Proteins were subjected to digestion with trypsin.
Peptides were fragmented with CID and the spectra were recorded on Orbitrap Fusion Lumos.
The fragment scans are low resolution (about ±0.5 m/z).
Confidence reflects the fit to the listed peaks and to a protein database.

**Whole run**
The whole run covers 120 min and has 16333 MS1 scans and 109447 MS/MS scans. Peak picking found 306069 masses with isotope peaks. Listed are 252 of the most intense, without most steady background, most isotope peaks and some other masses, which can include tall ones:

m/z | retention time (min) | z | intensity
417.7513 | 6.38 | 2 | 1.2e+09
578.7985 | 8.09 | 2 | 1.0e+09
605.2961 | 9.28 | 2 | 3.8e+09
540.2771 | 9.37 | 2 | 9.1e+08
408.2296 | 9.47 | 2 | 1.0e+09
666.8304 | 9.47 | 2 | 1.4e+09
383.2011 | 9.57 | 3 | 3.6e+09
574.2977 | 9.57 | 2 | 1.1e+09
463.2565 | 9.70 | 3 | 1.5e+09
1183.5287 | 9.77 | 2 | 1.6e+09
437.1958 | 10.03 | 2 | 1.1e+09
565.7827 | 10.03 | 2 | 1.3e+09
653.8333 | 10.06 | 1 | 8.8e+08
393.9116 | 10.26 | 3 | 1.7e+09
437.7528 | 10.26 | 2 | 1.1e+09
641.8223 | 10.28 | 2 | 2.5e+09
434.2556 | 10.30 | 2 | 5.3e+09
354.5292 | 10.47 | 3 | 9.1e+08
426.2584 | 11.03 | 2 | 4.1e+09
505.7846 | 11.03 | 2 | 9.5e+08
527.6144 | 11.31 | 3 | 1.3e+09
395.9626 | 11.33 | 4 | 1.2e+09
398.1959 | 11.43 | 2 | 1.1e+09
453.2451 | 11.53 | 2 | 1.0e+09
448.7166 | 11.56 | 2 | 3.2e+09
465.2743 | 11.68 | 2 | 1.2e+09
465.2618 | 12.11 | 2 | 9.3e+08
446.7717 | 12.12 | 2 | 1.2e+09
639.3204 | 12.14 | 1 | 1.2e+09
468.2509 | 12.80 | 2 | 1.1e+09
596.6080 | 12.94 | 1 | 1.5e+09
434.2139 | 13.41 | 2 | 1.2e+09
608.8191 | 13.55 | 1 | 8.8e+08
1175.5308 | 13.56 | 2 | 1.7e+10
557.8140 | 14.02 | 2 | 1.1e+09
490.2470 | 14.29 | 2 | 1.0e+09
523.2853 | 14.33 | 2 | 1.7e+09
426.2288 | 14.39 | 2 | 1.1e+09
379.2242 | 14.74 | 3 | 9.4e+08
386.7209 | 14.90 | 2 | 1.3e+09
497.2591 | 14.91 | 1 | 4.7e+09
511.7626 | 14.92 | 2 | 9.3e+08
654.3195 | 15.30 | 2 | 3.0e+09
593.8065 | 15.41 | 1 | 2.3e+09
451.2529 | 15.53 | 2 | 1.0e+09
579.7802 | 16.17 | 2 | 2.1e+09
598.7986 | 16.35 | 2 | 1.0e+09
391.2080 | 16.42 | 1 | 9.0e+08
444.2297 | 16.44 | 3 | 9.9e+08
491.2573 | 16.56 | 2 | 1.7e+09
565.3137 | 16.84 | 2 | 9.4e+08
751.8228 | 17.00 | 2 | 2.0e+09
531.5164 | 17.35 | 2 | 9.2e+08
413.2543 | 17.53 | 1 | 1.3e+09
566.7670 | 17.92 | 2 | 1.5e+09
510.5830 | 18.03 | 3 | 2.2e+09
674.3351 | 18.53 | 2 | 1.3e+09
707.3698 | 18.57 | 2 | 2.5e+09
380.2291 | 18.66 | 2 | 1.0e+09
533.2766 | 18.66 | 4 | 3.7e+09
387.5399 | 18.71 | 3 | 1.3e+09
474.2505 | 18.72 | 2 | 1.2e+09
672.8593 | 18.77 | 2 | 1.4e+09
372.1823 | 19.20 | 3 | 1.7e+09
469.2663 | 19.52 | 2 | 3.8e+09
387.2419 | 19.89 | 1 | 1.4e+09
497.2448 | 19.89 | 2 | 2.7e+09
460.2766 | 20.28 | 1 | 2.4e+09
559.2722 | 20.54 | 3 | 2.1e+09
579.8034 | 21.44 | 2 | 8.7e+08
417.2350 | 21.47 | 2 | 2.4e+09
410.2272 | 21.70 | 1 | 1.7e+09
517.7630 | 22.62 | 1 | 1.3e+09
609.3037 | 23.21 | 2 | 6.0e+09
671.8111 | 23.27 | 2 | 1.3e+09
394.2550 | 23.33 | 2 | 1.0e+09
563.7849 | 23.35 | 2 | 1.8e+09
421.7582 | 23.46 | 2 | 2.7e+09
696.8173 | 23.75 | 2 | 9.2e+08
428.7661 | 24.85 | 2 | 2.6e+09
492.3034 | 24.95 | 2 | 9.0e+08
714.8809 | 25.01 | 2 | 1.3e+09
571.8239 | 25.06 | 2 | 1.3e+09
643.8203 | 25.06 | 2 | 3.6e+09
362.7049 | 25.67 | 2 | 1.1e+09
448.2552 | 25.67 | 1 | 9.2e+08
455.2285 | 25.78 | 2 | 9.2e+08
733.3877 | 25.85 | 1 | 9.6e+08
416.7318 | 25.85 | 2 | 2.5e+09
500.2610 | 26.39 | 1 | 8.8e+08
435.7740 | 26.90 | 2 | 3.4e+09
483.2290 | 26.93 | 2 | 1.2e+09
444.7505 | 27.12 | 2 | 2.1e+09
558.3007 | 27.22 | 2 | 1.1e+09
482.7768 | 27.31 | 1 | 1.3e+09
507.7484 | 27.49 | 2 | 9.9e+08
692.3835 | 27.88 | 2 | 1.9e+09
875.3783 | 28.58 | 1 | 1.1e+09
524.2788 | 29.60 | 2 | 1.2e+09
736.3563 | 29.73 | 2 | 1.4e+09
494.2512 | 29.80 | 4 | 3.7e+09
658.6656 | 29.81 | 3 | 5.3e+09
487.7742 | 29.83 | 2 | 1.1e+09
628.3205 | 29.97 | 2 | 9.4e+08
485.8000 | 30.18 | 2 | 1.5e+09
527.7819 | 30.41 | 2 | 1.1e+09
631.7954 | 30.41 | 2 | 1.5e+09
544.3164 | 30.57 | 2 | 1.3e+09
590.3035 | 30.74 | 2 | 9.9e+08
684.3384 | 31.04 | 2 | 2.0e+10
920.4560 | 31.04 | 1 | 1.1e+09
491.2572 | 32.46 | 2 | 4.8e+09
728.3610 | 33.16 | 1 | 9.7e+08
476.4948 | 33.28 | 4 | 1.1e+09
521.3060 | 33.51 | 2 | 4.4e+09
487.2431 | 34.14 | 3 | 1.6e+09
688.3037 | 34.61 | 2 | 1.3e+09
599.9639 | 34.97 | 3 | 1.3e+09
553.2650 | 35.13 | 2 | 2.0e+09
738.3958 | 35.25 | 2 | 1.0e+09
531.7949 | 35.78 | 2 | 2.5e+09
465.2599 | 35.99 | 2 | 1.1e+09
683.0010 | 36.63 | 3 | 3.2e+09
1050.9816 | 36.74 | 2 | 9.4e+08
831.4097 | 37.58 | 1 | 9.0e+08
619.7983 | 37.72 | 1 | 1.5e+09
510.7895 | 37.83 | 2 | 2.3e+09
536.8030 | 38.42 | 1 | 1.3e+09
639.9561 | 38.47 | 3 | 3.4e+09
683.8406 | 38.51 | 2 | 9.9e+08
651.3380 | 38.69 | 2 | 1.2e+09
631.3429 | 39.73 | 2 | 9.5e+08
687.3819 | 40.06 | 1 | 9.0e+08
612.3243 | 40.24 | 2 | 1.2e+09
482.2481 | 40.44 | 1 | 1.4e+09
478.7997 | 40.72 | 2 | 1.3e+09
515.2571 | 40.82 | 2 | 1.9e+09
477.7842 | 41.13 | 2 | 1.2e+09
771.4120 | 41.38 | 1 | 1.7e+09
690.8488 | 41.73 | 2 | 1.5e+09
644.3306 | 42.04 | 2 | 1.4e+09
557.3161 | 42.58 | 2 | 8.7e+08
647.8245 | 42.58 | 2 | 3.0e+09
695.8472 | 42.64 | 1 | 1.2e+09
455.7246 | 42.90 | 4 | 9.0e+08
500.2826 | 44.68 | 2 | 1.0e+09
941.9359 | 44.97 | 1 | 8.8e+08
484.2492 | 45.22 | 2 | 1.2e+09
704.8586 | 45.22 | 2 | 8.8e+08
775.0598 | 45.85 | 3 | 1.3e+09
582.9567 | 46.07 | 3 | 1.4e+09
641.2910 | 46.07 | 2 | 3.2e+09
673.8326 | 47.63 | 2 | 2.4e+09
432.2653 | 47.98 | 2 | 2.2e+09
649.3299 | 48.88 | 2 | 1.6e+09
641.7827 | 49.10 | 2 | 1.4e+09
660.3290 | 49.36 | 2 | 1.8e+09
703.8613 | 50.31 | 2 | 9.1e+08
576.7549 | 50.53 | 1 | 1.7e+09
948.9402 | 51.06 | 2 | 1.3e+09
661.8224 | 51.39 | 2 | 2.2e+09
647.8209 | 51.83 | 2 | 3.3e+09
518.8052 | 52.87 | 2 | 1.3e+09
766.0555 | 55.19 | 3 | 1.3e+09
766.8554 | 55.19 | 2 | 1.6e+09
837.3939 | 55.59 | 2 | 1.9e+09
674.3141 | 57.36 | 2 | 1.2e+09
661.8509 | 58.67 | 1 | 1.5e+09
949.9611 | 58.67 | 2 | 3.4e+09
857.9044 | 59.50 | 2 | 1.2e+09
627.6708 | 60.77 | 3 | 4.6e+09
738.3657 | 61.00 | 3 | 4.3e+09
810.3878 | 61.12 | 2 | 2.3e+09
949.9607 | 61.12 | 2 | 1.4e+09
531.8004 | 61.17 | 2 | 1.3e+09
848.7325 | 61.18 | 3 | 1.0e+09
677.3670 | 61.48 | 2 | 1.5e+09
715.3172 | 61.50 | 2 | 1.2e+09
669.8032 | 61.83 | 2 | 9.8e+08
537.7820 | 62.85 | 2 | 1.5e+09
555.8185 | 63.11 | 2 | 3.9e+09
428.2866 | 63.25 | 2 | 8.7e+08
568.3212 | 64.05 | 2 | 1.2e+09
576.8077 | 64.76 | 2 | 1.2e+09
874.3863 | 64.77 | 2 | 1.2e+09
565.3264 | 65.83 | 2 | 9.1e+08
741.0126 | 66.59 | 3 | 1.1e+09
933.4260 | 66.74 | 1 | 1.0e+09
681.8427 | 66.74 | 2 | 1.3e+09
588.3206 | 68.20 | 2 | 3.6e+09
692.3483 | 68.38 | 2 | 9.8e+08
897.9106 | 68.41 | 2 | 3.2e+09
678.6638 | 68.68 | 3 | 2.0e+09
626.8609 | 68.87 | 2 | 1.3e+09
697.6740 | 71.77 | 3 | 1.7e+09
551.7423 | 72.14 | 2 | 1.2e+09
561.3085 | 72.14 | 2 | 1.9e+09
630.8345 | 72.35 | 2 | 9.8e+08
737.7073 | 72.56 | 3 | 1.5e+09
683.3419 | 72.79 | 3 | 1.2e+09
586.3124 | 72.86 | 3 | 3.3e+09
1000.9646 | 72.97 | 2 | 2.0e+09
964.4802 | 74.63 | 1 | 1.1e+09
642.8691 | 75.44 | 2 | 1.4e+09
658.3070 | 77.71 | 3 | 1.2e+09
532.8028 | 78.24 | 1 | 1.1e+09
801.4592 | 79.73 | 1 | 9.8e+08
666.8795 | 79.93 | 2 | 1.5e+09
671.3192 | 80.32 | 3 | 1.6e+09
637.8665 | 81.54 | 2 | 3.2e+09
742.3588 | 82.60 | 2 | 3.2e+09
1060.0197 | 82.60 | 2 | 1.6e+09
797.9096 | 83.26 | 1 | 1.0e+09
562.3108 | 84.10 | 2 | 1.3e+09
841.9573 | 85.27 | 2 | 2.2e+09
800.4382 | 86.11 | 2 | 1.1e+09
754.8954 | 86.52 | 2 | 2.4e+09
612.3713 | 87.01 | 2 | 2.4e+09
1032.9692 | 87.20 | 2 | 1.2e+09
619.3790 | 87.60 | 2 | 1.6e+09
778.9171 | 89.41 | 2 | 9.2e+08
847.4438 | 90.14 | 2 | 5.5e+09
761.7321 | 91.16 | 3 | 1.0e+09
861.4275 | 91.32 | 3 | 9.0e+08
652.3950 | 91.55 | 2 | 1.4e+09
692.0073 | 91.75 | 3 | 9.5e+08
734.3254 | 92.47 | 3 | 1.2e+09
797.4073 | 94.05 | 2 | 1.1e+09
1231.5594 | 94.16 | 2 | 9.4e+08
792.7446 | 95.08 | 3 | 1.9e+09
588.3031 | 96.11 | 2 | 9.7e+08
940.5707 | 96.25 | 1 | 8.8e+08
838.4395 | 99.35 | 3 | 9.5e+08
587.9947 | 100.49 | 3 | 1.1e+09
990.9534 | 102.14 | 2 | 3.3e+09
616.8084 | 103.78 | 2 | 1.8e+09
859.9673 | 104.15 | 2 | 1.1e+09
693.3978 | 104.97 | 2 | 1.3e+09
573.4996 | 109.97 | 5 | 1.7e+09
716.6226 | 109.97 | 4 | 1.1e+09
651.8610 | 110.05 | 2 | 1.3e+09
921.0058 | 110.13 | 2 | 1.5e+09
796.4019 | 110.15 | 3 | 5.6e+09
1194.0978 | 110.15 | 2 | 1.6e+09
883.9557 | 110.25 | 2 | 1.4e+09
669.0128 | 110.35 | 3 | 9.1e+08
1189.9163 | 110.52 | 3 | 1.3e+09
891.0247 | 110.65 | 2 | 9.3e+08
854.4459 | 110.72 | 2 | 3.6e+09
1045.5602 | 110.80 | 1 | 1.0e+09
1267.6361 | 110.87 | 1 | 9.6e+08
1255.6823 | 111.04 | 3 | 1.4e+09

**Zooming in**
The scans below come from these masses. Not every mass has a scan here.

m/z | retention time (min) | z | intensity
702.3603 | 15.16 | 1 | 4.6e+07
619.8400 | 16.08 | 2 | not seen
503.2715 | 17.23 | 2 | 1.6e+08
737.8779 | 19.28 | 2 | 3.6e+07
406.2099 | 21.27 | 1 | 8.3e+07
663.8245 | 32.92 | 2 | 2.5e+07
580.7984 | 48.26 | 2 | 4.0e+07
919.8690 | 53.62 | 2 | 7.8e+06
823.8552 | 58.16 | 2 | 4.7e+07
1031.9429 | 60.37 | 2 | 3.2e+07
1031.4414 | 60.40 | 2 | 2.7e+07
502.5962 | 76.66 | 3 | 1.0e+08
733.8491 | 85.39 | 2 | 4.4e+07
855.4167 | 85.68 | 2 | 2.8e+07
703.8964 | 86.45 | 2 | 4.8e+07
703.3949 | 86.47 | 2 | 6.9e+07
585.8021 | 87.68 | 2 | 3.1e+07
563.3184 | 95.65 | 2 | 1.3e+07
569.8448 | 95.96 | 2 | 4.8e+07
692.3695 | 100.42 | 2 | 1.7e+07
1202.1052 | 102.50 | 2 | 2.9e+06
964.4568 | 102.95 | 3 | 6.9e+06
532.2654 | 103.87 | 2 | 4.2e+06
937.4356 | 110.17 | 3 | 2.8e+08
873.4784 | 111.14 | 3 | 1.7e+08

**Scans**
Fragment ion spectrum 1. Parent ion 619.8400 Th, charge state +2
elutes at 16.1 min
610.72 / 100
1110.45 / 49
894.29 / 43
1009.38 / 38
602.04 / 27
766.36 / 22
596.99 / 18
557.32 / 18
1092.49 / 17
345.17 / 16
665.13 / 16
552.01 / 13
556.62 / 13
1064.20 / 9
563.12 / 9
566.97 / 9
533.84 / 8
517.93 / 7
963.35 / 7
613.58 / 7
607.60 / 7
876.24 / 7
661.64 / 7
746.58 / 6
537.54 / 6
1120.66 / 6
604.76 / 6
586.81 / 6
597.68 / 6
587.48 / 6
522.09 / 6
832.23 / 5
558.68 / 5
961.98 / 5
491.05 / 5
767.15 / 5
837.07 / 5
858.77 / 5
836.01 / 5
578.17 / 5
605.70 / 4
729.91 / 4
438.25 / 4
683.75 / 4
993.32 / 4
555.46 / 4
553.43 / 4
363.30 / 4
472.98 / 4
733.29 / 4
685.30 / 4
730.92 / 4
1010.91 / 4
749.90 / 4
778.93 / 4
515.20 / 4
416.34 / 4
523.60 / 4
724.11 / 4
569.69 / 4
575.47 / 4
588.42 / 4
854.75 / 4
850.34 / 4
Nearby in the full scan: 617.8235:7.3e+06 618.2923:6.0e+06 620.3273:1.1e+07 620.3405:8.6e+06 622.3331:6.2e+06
Peak assignments: [(552.01, "y4"), (665.13, "y5 +L"), (766.36, "y6 +T"), (894.29, "y8 +GA"), (1009.38, "y9 +D"), (1110.45, "y10 +T"), (345.17, "b3 +KTD"), (472.98, "b5 +GA"), (850.34, "b8 +TLY"), (963.35, "b9 +I"), (1064.20, "b10 +T"), (1092.49, "y10-H2O"), (832.23, "b8-H2O"), (610.72, "p-H2O^2+")]
Proposed peptide: KTDGATLYITR (high, 99%)

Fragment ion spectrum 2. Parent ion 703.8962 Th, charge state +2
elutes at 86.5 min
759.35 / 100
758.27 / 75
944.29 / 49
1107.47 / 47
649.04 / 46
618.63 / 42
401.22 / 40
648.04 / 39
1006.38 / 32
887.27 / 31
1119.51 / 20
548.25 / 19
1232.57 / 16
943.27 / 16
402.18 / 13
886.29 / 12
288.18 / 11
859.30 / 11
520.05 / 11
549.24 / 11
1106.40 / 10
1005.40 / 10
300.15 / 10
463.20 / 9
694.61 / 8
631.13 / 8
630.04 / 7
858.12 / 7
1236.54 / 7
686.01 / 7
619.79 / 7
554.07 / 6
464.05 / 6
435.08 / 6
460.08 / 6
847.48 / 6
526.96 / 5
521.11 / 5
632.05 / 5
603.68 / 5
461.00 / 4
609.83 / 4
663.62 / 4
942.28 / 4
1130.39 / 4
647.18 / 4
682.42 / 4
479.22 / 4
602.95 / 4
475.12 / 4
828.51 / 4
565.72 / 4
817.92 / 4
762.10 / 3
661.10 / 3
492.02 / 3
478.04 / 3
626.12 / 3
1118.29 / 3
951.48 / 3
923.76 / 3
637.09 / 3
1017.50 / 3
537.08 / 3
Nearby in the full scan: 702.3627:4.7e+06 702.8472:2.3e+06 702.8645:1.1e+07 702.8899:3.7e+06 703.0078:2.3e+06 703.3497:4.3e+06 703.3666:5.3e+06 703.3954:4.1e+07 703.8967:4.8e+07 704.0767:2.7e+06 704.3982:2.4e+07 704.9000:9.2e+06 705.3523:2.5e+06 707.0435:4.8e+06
Peak assignments: [(288.18, "y2 +IR"), (401.22, "y3 +I"), (548.25, "y4 +F"), (758.27, "y6 +PL"), (887.27, "y7 +Q(+0.98)"), (944.29, "y8 +G"), (1107.47, "y9 +Y"), (1236.54, "y10 +E"), (618.63, "y10^2+"), (300.15, "b3 +AVE"), (463.20, "b4 +Y"), (520.05, "b5 +G"), (649.04, "b6 +Q(+0.98)"), (859.30, "b8 +PL"), (1006.38, "b9 +F"), (1119.51, "b10 +I"), (1232.57, "b11 +I"), (631.13, "b6-H2O"), (435.08, "a4"), (492.02, "a5"), (694.61, "p-H2O^2+"), (402.18, "y3 13C"), (521.11, "b5 13C")]
Proposed peptide: AVEYGQ(+0.98)PLFIIR (medium, 75%); alternatively AVEYGQPLFIIR via the M+1 peak (very low, 15%)

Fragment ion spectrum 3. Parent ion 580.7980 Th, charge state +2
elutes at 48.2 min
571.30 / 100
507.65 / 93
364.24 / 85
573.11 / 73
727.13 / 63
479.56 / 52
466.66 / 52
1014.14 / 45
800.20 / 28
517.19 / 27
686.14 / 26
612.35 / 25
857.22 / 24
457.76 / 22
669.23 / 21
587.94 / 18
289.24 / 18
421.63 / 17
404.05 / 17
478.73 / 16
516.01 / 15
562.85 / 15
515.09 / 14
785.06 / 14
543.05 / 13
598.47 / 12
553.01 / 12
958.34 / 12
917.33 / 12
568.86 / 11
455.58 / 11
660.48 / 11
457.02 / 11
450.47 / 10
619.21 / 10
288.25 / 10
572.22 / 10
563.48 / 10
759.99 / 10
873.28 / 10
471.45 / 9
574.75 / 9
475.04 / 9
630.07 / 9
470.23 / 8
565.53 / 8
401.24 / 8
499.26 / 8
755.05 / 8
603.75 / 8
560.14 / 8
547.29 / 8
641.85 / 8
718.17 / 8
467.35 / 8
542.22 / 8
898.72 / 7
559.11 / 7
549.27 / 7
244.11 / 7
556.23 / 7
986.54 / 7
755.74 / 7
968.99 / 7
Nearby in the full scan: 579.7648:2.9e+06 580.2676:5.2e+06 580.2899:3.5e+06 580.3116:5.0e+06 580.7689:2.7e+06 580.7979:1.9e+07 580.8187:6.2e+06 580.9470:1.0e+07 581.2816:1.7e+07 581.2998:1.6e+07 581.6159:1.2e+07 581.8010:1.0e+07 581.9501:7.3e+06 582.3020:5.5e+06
Peak assignments: [(516.01, "y4"), (573.11, "y5 +G"), (686.14, "y6 +I"), (800.20, "y7 +N"), (857.22, "y8 +G"), (958.34, "y9 +T"), (479.56, "y9^2+"), (475.04, "b5"), (587.94, "b6 +I"), (759.99, "b8 +GD"), (873.28, "b9 +I"), (457.02, "b5-H2O"), (571.30, "p-H2O^2+")]
Proposed peptide: SDTGNIGDILR (high, 99%)

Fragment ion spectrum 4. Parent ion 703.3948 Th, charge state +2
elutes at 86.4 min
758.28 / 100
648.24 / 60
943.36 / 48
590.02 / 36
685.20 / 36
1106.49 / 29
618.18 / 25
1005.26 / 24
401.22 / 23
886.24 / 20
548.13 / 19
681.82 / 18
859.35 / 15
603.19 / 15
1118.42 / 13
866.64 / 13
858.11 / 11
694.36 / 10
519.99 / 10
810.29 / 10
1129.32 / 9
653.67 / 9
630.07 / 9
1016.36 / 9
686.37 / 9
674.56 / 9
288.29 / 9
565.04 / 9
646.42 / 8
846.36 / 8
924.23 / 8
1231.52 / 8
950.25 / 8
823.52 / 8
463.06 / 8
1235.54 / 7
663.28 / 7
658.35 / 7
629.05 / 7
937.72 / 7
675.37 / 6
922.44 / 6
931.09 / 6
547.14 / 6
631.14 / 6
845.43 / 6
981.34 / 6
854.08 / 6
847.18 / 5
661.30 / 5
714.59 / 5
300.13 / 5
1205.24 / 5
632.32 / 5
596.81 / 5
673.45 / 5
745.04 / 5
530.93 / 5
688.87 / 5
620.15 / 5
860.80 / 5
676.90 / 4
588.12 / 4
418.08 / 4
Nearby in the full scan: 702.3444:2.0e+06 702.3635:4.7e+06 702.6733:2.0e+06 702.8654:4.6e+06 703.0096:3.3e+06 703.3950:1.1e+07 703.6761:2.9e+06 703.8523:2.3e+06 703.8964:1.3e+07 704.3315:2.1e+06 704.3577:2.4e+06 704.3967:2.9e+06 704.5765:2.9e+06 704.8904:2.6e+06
Peak assignments: [(401.22, "y3 +IIR"), (548.13, "y4 +F"), (661.30, "y5 +L"), (758.28, "y6 +P"), (886.24, "y7 +Q"), (943.36, "y8 +G"), (1106.49, "y9 +Y"), (1235.54, "y10 +E"), (618.18, "y10^2+"), (300.13, "b3 +AVE"), (463.06, "b4 +Y"), (519.99, "b5 +G"), (648.24, "b6 +Q"), (745.04, "b7 +P"), (858.11, "b8 +L"), (1005.26, "b9 +F"), (1118.42, "b10 +I"), (1231.52, "b11 +I"), (630.07, "b6-H2O"), (620.15, "a6"), (694.36, "p-H2O^2+")]
Proposed peptide: AVEYGQPLFIIR (high, 99%)

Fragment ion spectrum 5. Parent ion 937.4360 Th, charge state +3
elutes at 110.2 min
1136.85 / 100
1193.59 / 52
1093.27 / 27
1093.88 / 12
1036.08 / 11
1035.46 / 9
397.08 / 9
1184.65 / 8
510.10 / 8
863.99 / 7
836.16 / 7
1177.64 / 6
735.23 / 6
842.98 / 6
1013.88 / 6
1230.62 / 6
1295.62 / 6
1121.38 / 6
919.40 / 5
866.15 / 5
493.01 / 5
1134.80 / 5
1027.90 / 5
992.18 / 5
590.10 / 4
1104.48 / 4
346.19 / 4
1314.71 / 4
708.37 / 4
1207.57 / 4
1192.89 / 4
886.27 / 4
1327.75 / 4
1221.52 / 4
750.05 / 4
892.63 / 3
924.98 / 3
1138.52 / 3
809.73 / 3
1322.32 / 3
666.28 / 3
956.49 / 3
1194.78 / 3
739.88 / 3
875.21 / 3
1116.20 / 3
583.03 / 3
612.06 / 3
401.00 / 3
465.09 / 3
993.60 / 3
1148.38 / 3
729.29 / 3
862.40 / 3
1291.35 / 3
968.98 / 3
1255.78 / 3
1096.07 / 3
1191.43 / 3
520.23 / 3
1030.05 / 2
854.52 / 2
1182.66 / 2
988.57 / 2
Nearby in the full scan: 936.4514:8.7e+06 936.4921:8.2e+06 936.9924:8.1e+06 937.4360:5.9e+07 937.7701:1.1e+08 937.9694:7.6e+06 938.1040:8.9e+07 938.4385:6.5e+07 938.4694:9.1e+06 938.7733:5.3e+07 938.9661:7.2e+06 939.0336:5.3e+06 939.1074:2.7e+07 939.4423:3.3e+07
Peak assignments: [(666.28, "y6"), (1036.08, "y19^2+"), (1093.27, "y20^2+ +D"), (1136.85, "y21^2+ +S"), (1193.59, "y22^2+ +I"), (1295.62, "y24^2+ +GF"), (956.49, "b9"), (1230.62, "b23^2+"), (1184.65, "y22-H2O^2+"), (520.23, "b5-H2O"), (397.08, "a4"), (510.10, "a5")]
Proposed peptide: GYGFISDSEGNDVFVHYSGIVTDGFK (high, 99%)

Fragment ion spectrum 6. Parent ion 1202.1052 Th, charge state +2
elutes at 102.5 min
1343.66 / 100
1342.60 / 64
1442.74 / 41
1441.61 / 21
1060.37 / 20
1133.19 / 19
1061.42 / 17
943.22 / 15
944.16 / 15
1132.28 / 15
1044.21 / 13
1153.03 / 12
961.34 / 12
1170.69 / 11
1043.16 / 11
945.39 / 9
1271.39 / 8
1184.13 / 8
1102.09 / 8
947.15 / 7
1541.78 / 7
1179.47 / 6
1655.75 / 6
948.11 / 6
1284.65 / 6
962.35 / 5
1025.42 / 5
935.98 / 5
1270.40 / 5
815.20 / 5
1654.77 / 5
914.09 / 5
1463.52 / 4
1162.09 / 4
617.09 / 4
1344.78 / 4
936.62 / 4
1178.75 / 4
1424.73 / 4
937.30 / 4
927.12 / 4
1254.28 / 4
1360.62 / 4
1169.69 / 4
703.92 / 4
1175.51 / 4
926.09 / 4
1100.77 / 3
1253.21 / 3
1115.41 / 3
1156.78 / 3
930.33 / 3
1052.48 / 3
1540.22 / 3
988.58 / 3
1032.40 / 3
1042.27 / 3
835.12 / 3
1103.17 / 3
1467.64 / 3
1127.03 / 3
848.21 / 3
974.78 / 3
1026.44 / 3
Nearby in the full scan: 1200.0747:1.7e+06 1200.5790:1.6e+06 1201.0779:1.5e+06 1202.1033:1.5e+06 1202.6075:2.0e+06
Peak assignments: [(617.09, "y5"), (835.12, "y7 +MS"), (1132.28, "y10 +PVT"), (1342.60, "y12 +PL"), (1441.61, "y13 +V"), (1654.77, "y15 +NV"), (961.34, "b8"), (1060.37, "b9 +V"), (1115.41, "y10-NH3"), (943.22, "b8-H2O"), (1032.40, "a9"), (962.35, "b8 13C"), (1061.42, "b9 13C"), (1655.75, "y15 13C")]
Proposed peptide: EVINEYNVVPLPVTMSEQQGR via the M+1 peak (fairly high, 85%)

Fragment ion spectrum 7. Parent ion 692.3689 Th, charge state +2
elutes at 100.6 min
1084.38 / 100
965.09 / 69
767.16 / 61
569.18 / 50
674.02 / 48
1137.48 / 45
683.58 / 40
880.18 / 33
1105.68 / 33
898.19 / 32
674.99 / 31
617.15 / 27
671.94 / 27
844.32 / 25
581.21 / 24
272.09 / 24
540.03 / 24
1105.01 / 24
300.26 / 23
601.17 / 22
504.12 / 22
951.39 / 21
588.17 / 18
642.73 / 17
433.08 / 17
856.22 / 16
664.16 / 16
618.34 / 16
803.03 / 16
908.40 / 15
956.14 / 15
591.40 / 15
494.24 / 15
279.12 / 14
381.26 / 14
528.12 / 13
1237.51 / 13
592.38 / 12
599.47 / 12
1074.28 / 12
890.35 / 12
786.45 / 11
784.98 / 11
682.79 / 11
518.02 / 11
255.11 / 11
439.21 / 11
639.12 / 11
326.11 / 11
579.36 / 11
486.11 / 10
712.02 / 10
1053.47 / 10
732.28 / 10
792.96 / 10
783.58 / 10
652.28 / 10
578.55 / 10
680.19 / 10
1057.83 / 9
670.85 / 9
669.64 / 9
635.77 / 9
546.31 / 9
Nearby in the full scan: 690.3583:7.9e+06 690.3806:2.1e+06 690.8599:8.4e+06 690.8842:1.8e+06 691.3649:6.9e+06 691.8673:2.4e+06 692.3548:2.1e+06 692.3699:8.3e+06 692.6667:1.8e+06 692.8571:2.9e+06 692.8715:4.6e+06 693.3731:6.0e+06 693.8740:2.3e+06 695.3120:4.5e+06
Peak assignments: nothing assigned
Proposed peptide: no confident match

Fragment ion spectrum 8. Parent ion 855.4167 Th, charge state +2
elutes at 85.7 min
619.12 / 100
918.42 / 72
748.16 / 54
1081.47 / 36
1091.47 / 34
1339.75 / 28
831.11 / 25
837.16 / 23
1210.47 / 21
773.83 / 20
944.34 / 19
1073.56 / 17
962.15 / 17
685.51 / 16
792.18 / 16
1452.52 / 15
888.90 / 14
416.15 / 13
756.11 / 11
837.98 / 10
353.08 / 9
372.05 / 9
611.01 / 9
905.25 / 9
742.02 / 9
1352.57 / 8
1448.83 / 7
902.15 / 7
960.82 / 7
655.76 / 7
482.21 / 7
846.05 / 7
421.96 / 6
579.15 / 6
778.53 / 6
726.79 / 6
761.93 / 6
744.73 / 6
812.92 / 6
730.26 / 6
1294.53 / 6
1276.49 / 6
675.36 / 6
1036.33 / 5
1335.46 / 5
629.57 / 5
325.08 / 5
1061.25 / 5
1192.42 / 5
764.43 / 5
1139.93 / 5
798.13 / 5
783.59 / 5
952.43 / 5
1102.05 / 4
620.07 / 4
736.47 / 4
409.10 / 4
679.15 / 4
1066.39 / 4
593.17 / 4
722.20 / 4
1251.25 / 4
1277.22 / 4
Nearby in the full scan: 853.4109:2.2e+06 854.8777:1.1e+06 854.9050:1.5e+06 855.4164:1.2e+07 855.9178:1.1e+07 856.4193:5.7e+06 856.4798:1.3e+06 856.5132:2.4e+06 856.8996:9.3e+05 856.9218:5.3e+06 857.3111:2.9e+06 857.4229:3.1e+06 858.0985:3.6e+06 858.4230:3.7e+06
Peak assignments: [(619.12, "y5"), (748.16, "y6 +E"), (918.42, "y8 +GL"), (1081.47, "y9 +Y"), (1210.47, "y10 +E"), (1339.75, "y11 +E"), (1452.52, "y12 +I"), (726.79, "y12^2+"), (792.18, "b6"), (962.15, "b8 +GL"), (1091.47, "b9 +E"), (1335.46, "b11 +PF"), (730.26, "y6-H2O"), (1192.42, "y10-H2O"), (353.08, "b3-H2O"), (482.21, "b4-H2O"), (611.01, "b5-H2O"), (831.11, "b7-H2O"), (944.34, "b8-H2O"), (620.07, "y5 13C")]
Proposed peptide: EQIEEYGLEPFIDK (high, 99%)

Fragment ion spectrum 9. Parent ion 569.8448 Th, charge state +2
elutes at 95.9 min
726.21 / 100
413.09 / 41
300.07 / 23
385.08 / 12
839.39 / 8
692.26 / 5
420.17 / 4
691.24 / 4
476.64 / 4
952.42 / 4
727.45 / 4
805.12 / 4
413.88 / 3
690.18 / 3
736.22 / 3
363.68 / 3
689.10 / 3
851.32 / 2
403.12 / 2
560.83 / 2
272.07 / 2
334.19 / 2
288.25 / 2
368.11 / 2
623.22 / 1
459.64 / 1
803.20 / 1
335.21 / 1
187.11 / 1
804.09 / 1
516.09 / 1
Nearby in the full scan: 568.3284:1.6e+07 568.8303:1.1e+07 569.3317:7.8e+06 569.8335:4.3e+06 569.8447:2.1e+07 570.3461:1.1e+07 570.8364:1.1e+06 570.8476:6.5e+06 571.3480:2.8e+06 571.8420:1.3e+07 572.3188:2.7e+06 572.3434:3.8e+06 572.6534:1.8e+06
Peak assignments: [(288.25, "y2 +IR"), (403.12, "y3 +D"), (516.09, "y4 +I"), (726.21, "y6 +PI"), (363.68, "y6^2+"), (839.39, "y7 +I"), (420.17, "y7^2+"), (952.42, "y8 +I"), (476.64, "y8^2+"), (300.07, "b3 +GEI"), (413.09, "b4 +I"), (623.22, "b6 +PI"), (736.22, "b7 +I"), (851.32, "b8 +D"), (272.07, "a3"), (385.08, "a4 or y3-H2O"), (560.83, "p-H2O^2+")]
Proposed peptide: GEIIPIIDIR (high, 99%)

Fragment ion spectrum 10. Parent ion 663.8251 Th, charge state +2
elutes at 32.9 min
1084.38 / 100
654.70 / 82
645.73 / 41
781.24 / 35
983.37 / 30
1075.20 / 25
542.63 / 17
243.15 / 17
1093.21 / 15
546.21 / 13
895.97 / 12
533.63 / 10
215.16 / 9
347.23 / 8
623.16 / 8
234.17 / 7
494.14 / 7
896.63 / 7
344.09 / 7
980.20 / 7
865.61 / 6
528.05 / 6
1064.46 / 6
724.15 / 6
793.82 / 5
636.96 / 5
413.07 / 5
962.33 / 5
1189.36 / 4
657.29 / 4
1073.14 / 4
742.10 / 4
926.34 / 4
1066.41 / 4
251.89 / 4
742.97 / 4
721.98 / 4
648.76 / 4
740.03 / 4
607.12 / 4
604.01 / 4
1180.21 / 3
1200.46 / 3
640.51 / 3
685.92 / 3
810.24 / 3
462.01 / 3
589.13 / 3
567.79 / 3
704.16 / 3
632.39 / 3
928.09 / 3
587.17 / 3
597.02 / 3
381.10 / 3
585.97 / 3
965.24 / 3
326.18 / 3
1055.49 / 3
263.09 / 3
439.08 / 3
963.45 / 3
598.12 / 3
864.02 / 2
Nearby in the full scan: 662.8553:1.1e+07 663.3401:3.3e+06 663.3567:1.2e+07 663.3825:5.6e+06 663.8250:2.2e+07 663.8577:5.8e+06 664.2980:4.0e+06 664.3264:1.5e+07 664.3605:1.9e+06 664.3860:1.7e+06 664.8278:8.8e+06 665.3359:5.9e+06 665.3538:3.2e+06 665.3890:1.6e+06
Peak assignments: nothing assigned
Proposed peptide: no peptide assigned

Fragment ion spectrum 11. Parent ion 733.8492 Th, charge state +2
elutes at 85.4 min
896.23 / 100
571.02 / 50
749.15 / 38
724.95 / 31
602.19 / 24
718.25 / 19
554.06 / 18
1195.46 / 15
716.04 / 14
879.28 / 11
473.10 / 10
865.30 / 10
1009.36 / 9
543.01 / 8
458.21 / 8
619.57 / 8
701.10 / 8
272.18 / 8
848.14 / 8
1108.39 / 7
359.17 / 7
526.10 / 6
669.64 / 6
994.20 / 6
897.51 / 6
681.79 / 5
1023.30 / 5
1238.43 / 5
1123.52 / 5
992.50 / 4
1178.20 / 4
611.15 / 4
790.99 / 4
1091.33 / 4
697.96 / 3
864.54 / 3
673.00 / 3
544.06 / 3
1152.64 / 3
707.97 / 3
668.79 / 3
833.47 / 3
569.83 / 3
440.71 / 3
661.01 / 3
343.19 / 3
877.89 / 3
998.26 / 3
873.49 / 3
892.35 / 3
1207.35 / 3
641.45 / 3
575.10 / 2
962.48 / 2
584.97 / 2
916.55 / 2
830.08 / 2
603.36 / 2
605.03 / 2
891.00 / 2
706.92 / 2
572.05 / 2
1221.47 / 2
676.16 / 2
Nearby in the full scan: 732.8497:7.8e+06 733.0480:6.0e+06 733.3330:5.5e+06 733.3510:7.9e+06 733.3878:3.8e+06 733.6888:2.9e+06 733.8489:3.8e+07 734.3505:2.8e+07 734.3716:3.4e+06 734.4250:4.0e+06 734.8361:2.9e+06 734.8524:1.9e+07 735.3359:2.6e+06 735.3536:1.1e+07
Peak assignments: [(272.18, "y2 +PR"), (359.17, "y3 +S"), (473.10, "y4 +N"), (602.19, "y5 +E"), (749.15, "y6 +F"), (896.23, "y7 +F"), (1009.36, "y8 +I"), (1123.52, "y9 +N"), (1238.43, "y10 +D"), (619.57, "y10^2+"), (458.21, "b4"), (571.02, "b5 +I"), (718.25, "b6 +F"), (865.30, "b7 +F"), (1108.39, "b9 +EN"), (1195.46, "b10 +S"), (879.28, "y7-NH3"), (1221.47, "y10-NH3"), (554.06, "b5-NH3"), (1091.33, "b9-NH3"), (543.01, "a5"), (724.95, "p-H2O^2+"), (572.05, "b5 13C"), (603.36, "y5 13C")]
Proposed peptide: DIDNIFFENSPR (high, 99%)

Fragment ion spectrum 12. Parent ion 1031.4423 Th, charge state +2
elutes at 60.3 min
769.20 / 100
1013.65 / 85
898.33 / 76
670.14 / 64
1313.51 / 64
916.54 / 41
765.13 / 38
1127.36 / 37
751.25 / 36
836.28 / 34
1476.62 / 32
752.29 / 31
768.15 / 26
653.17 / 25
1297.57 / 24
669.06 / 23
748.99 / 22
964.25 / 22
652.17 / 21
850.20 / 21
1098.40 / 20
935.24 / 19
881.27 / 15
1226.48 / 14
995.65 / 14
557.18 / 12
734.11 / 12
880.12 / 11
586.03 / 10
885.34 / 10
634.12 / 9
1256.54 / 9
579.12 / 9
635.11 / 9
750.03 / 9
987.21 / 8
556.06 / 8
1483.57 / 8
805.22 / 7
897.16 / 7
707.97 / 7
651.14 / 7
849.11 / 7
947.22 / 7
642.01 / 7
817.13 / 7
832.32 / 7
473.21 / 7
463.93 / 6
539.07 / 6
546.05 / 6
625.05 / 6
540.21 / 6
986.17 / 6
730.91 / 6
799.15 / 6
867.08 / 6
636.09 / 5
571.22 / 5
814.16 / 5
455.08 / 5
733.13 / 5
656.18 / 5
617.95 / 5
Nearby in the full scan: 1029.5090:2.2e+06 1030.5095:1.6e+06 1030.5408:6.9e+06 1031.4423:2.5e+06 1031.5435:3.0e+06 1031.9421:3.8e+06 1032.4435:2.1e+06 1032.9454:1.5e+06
Peak assignments: [(579.12, "y5"), (765.13, "y7 +GE"), (836.28, "y8 +A"), (964.25, "y9 +Q"), (1127.36, "y10 +Y"), (1256.54, "y11 +E"), (1313.51, "y12 +G"), (1476.62, "y13 +Y"), (473.21, "b4"), (586.03, "b5 +L"), (935.24, "b8 +YGE"), (1098.40, "b9 +Y"), (1226.48, "b10 +Q"), (1297.57, "b11 +A"), (1483.57, "b13 +GE"), (947.22, "y9-NH3"), (455.08, "b4-H2O")]
Proposed peptide: DIDELYGEYQAGEDTESK (high, 99%)

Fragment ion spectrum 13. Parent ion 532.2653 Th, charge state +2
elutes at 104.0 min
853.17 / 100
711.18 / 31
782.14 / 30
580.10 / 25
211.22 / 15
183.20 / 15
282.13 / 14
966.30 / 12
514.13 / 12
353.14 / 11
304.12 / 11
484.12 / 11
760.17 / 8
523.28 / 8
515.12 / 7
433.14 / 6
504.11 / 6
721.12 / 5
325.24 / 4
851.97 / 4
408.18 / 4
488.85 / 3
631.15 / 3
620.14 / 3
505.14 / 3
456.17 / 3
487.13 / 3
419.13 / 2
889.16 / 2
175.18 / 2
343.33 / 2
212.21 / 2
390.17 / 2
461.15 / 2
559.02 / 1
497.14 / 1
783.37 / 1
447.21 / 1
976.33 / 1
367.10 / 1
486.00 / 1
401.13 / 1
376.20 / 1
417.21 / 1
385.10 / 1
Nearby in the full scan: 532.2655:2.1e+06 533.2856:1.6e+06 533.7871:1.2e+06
Peak assignments: [(175.18, "y1 +R"), (304.12, "y2 +E"), (433.14, "y3 +E"), (580.10, "y4 +F"), (711.18, "y5 +M"), (782.14, "y6 +A"), (853.17, "y7 +A"), (966.30, "y8 +L"), (211.22, "b2 +PL"), (282.13, "b3 +A"), (353.14, "b4 +A"), (484.12, "b5 +M"), (631.15, "b6 +F"), (760.17, "b7 +E"), (889.16, "b8 +E"), (183.20, "a2"), (325.24, "a4"), (456.17, "a5"), (523.28, "p-H2O^2+")]
Proposed peptide: PLAAMFEER (high, 99%)

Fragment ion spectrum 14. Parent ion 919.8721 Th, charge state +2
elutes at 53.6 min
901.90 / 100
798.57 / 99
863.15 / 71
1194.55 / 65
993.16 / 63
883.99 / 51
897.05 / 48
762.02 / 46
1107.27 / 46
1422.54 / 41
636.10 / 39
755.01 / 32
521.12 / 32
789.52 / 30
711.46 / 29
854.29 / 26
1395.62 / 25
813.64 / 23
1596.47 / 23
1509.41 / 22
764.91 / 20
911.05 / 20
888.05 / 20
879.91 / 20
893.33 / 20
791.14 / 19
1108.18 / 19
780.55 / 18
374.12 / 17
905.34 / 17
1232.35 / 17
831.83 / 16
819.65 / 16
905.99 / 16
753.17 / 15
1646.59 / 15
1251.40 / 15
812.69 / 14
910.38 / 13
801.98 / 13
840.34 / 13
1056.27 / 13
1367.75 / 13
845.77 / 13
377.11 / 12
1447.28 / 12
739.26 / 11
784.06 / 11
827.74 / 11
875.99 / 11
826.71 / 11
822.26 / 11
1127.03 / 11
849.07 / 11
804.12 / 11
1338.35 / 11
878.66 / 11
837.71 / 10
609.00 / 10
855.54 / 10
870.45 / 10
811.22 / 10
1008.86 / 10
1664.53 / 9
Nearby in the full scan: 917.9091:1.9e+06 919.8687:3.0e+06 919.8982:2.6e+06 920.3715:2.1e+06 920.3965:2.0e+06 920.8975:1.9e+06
Peak assignments: [(374.12, "y3 +QAR"), (521.12, "y4 +F"), (636.10, "y5 +D"), (993.16, "y7 +C(+125.05)E"), (1107.27, "y8 +N"), (1194.55, "y9 +S"), (1422.54, "y10 +C(+125.05)"), (1509.41, "y11 +S"), (755.01, "y11^2+"), (1596.47, "y12 +S"), (798.57, "y12^2+"), (855.54, "y13^2+ +I"), (1664.53, "b13"), (1056.27, "b8-H2O"), (1447.28, "b11-H2O"), (1646.59, "b13-H2O"), (911.05, "p-H2O^2+"), (1108.18, "y8 13C")]
Proposed peptide: EISSC(+125.05)SNC(+125.05)EDFQAR (high, 99%)

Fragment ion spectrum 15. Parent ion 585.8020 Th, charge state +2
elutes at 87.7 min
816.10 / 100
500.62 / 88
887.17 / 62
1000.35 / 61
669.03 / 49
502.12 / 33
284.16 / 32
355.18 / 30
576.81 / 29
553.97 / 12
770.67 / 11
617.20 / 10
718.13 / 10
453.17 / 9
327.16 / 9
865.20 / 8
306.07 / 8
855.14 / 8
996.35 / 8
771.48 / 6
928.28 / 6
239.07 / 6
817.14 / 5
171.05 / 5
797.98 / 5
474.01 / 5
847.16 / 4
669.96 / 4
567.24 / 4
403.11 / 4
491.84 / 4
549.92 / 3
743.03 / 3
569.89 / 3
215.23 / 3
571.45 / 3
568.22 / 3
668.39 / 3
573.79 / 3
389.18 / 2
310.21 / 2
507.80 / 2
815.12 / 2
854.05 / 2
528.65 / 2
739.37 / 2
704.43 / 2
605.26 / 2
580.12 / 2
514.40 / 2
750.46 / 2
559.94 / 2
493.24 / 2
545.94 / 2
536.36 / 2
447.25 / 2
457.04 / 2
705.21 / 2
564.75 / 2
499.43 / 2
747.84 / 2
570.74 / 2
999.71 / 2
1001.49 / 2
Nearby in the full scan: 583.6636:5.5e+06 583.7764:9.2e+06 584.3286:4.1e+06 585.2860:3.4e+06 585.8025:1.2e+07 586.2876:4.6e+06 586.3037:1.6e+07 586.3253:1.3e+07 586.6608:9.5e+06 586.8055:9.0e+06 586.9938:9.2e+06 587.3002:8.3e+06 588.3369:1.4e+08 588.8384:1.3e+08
Peak assignments: [(306.07, "y2 +MR"), (453.17, "y3 +F"), (553.97, "y4 +T"), (669.03, "y5 +D"), (816.10, "y6 +F"), (887.17, "y7 +A"), (1000.35, "y8 +L"), (500.62, "y8^2+"), (171.05, "b2 +AV"), (284.16, "b3 +L"), (355.18, "b4 +A"), (502.12, "b5 +F"), (617.20, "b6 +D"), (718.13, "b7 +T"), (865.20, "b8 +F"), (996.35, "b9 +M"), (847.16, "b8-H2O"), (327.16, "a4"), (576.81, "p-H2O^2+"), (669.96, "y5 13C"), (817.14, "y6 13C"), (1001.49, "y8 13C")]
Proposed peptide: AVLAFDTFMR (high, 99%)

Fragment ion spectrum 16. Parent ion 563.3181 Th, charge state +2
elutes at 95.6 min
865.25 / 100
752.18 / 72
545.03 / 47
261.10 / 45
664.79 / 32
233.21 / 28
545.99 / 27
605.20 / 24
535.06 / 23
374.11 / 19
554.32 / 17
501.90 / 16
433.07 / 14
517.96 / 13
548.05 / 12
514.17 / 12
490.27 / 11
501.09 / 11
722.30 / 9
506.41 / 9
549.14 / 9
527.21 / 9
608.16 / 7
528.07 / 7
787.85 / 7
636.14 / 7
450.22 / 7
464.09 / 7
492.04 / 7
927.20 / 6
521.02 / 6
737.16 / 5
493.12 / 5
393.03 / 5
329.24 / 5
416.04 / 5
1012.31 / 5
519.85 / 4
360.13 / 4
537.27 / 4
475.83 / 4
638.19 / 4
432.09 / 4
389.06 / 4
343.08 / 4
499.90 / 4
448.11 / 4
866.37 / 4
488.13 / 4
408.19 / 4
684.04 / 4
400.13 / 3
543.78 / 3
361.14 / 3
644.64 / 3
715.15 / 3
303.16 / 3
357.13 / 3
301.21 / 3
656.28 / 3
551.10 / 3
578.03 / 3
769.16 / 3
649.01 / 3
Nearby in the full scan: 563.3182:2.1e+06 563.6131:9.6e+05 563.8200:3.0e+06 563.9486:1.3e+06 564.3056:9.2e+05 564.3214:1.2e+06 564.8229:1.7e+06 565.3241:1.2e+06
Peak assignments: [(389.06, "y3 +TLR"), (490.27, "y4 +T"), (605.20, "y5 +D"), (752.18, "y6 +F"), (865.25, "y7 +I"), (433.07, "y7^2+"), (1012.31, "y8 +F"), (261.10, "b2 +LF"), (374.11, "b3 +I"), (636.14, "b5 +FD"), (737.16, "b6 +T"), (233.21, "a2"), (554.32, "p-H2O^2+"), (866.37, "y7 13C")]
Proposed peptide: LFIFDTTLR (high, 99%)

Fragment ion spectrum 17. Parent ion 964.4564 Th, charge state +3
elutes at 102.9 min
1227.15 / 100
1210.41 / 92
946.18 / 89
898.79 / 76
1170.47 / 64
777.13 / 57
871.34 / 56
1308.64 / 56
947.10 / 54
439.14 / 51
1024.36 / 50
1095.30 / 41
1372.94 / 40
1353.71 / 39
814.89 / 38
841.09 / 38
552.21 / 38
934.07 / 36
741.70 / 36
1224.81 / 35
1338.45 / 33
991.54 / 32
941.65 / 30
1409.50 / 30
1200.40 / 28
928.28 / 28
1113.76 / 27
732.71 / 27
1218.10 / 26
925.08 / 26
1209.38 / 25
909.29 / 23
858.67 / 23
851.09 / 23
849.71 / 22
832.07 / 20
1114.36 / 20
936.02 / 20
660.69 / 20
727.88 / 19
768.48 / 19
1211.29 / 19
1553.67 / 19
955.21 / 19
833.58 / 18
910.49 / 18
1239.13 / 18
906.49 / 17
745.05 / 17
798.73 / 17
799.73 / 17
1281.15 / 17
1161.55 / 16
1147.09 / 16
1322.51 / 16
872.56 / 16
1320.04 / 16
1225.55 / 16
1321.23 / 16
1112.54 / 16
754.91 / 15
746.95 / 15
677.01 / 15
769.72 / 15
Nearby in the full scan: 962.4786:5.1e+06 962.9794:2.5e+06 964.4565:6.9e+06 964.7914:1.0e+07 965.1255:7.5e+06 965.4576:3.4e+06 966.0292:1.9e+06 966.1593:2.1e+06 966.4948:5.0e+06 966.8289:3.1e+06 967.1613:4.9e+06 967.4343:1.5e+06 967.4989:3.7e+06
Peak assignments: [(439.14, "y3 +YEK"), (552.21, "y4 +L"), (909.29, "y7 +DEI"), (1024.36, "y8 +D"), (1095.30, "y9 +A"), (1210.41, "y10 +D"), (1338.45, "y11 +Q"), (1409.50, "y12 +A"), (1147.09, "y19^2+"), (1224.81, "y21^2+ +GV"), (1112.54, "b10"), (1225.55, "b11 +L"), (1353.71, "b12 +Q"), (741.70, "b13^2+ +E"), (1553.67, "b14 +A"), (777.13, "b14^2+"), (841.09, "b15^2+ +Q"), (898.79, "b16^2+ +D"), (1113.76, "b20^2+"), (1170.47, "b21^2+ +I"), (1227.15, "b22^2+ +L"), (1308.64, "b23^2+ +Y"), (1372.94, "b24^2+ +E"), (732.71, "b13-H2O^2+"), (768.48, "b14-H2O^2+"), (1161.55, "b21-H2O^2+"), (1218.10, "b22-H2O^2+"), (1211.29, "y10 13C")]
Proposed peptide: SLEIGVFHNDLQEAQDADDEILYEK (high, 99%)

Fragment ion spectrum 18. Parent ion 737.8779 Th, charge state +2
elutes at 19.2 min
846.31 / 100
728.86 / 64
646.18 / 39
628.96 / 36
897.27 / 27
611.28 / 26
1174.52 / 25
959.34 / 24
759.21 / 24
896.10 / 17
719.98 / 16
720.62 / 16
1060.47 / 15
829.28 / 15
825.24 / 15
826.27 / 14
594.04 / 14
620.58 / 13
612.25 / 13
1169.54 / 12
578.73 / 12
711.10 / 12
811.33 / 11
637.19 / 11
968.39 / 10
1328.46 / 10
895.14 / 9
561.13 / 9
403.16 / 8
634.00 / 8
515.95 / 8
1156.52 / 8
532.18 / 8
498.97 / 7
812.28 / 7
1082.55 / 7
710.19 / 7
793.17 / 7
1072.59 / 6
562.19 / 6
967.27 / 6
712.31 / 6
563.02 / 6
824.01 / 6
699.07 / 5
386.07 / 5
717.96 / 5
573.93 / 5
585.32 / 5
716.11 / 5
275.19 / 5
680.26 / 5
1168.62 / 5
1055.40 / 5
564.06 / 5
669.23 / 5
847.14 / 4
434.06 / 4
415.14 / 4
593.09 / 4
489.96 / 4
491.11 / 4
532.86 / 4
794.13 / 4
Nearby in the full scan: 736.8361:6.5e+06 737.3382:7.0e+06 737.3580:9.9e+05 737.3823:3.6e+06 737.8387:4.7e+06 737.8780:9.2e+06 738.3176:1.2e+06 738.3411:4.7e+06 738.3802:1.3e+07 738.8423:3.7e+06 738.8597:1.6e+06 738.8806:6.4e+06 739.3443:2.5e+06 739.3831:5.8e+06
Peak assignments: [(403.16, "y3 +QQK"), (532.18, "y4 +E"), (646.18, "y5 +N"), (759.21, "y6 +L"), (846.31, "y7 +S"), (959.34, "y8 +L"), (1060.47, "y9 +T"), (1174.52, "y10 +N"), (637.19, "y11^2+ +V"), (415.14, "b4"), (716.11, "b7 +TLS"), (829.28, "b8 +L"), (1328.46, "b12"), (386.07, "y3-NH3"), (1156.52, "y10-H2O"), (578.73, "y10-H2O^2+"), (498.97, "b5-NH3"), (611.28, "b6-H2O"), (811.33, "b8-H2O"), (1055.40, "b10-NH3"), (728.86, "p-H2O^2+"), (612.25, "b6-H2O 13C"), (847.14, "y7 13C")]
Proposed peptide: SNVNTLSLNEQQK (high, 99%)

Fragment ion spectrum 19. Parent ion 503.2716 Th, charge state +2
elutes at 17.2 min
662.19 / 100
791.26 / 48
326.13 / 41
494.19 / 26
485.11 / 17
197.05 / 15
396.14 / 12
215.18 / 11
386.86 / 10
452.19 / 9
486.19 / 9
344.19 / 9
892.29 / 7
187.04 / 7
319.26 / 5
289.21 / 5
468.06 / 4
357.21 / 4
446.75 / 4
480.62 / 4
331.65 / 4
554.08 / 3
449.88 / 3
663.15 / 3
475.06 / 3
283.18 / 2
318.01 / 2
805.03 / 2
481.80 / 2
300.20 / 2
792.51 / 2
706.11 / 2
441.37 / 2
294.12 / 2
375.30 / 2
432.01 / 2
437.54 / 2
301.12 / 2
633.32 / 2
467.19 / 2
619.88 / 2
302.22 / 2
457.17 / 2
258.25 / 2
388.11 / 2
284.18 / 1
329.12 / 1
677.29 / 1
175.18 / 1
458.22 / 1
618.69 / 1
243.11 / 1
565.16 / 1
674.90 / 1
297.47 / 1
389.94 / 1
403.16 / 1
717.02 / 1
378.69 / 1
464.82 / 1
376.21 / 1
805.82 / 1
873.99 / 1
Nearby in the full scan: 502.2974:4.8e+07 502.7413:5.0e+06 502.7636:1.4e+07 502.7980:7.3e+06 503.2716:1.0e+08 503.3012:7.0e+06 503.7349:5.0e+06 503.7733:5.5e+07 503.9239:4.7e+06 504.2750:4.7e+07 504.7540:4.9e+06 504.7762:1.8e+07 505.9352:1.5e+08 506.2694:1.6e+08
Peak assignments: [(289.21, "y2 +NR"), (452.19, "y3 +Y"), (283.18, "y4^2+ +I"), (662.19, "y5 +P"), (331.65, "y5^2+"), (791.26, "y6 +E"), (396.14, "y6^2+"), (892.29, "y7 +T"), (446.75, "y7^2+"), (215.18, "b2 +IT"), (344.19, "b3 +E"), (554.08, "b5 +PI"), (197.05, "b2-H2O"), (326.13, "b3-H2O"), (187.04, "a2"), (494.19, "p-H2O^2+"), (663.15, "y5 13C")]
Proposed peptide: ITEPIYNR (high, 99%)

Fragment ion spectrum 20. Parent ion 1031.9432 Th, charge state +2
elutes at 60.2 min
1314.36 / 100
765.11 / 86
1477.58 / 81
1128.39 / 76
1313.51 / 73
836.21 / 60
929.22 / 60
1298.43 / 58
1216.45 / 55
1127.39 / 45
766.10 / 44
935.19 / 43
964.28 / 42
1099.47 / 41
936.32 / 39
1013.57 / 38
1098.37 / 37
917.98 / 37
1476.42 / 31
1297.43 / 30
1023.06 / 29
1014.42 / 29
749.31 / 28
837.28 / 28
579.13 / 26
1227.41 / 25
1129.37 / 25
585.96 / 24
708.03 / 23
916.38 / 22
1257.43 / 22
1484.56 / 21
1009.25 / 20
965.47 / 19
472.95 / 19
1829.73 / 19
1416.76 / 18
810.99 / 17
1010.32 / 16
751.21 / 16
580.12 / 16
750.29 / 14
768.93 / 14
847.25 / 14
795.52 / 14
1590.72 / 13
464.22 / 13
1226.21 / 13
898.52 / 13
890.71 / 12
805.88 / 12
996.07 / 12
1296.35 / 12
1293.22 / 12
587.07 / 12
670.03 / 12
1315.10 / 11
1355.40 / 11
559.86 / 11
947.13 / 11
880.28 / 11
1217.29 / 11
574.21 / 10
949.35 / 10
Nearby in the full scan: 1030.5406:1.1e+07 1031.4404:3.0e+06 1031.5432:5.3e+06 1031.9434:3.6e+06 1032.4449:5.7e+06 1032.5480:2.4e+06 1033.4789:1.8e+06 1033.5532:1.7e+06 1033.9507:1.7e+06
Against scan 12, this peptide measures about 1.00 Da heavier. Shared peaks include that scan's b4, b5, b8, b9, y5, y7 and y8.
Peak assignments: [(464.22, "y4"), (579.13, "y5 +D"), (708.03, "y6 +E"), (765.11, "y7 +G"), (836.21, "y8 +A"), (1128.39, "y10 +YQ(+0.98)"), (1257.43, "y11 +E"), (1314.36, "y12 +G"), (1477.58, "y13 +Y"), (1590.72, "y14 +L"), (917.98, "y16^2+ +DE"), (472.95, "b4"), (585.96, "b5 +L"), (749.31, "b6 +Y"), (935.19, "b8 +GE"), (1098.37, "b9 +Y"), (1227.41, "b10 +Q(+0.98)"), (1298.43, "b11 +A"), (1355.40, "b12 +G"), (1484.56, "b13 +E"), (1829.73, "b16 +DTE"), (1296.35, "y12-H2O"), (1297.43, "y12-NH3"), (1023.06, "p-H2O^2+"), (587.07, "b5 13C"), (750.29, "b6 13C"), (766.10, "y7 13C"), (837.28, "y8 13C"), (1129.37, "y10 13C")]
Proposed peptide: DIDELYGEYQ(+0.98)AGEDTESK (medium, 80%); alternatively DIDELYGEYQAGEDTESK via the M+1 peak (very low, 10%)

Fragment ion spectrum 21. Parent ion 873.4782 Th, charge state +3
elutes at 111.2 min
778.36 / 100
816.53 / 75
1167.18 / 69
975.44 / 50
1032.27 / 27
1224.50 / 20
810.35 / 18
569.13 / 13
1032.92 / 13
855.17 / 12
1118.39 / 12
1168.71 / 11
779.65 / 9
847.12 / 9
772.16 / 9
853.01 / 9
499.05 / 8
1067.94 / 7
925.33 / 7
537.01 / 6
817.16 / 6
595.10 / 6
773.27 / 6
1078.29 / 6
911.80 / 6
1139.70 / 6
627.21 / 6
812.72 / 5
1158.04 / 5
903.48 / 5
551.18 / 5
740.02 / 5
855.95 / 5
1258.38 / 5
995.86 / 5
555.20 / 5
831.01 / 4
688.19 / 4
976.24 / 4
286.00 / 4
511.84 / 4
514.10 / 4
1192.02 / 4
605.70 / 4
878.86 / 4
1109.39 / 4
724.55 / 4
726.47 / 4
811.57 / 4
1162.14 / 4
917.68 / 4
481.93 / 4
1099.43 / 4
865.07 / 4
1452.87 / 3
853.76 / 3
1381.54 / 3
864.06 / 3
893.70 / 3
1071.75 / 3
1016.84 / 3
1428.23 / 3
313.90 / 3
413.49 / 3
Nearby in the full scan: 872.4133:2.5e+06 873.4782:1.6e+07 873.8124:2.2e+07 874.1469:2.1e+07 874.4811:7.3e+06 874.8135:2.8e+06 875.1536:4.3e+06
Peak assignments: [(569.13, "y5"), (925.33, "y9"), (499.05, "y10^2+ +A"), (975.44, "y19^2+"), (1032.92, "y20^2+ +N"), (1118.39, "y22^2+ +TA"), (1167.18, "y23^2+ +P"), (778.36, "y23^3+"), (1224.50, "y24^2+ +D"), (286.00, "b3 +AVD"), (555.20, "b6 +PTA")]
Proposed peptide: AVDPTANPYLALAVLLAAGLDGVEHK (fairly high, 90%)

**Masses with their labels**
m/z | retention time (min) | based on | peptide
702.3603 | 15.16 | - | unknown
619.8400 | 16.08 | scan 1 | KTDGATLYITR
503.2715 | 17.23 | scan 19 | ITEPIYNR
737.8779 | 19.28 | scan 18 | SNVNTLSLNEQQK
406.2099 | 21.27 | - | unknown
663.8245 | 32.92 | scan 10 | unknown
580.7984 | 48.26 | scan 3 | SDTGNIGDILR
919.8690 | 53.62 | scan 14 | EISSC(+125.05)SNC(+125.05)EDFQAR
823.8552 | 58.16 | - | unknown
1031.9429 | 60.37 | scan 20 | DIDELYGEYQ(+0.98)AGEDTESK (uncertain)
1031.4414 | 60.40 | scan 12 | DIDELYGEYQAGEDTESK
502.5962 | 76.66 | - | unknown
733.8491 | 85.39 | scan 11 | DIDNIFFENSPR
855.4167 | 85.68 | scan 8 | EQIEEYGLEPFIDK
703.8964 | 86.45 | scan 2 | AVEYGQ(+0.98)PLFIIR (uncertain)
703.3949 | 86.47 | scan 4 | AVEYGQPLFIIR
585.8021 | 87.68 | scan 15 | AVLAFDTFMR
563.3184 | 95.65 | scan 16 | LFIFDTTLR
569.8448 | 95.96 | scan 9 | GEIIPIIDIR
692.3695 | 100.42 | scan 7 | unknown
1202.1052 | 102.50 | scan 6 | EVINEYNVVPLPVTMSEQQGR via the M+1 peak
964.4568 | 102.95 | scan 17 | SLEIGVFHNDLQEAQDADDEILYEK
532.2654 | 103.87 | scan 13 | PLAAMFEER
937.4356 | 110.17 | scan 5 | GYGFISDSEGNDVFVHYSGIVTDGFK
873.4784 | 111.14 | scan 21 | AVDPTANPYLALAVLLAAGLDGVEHK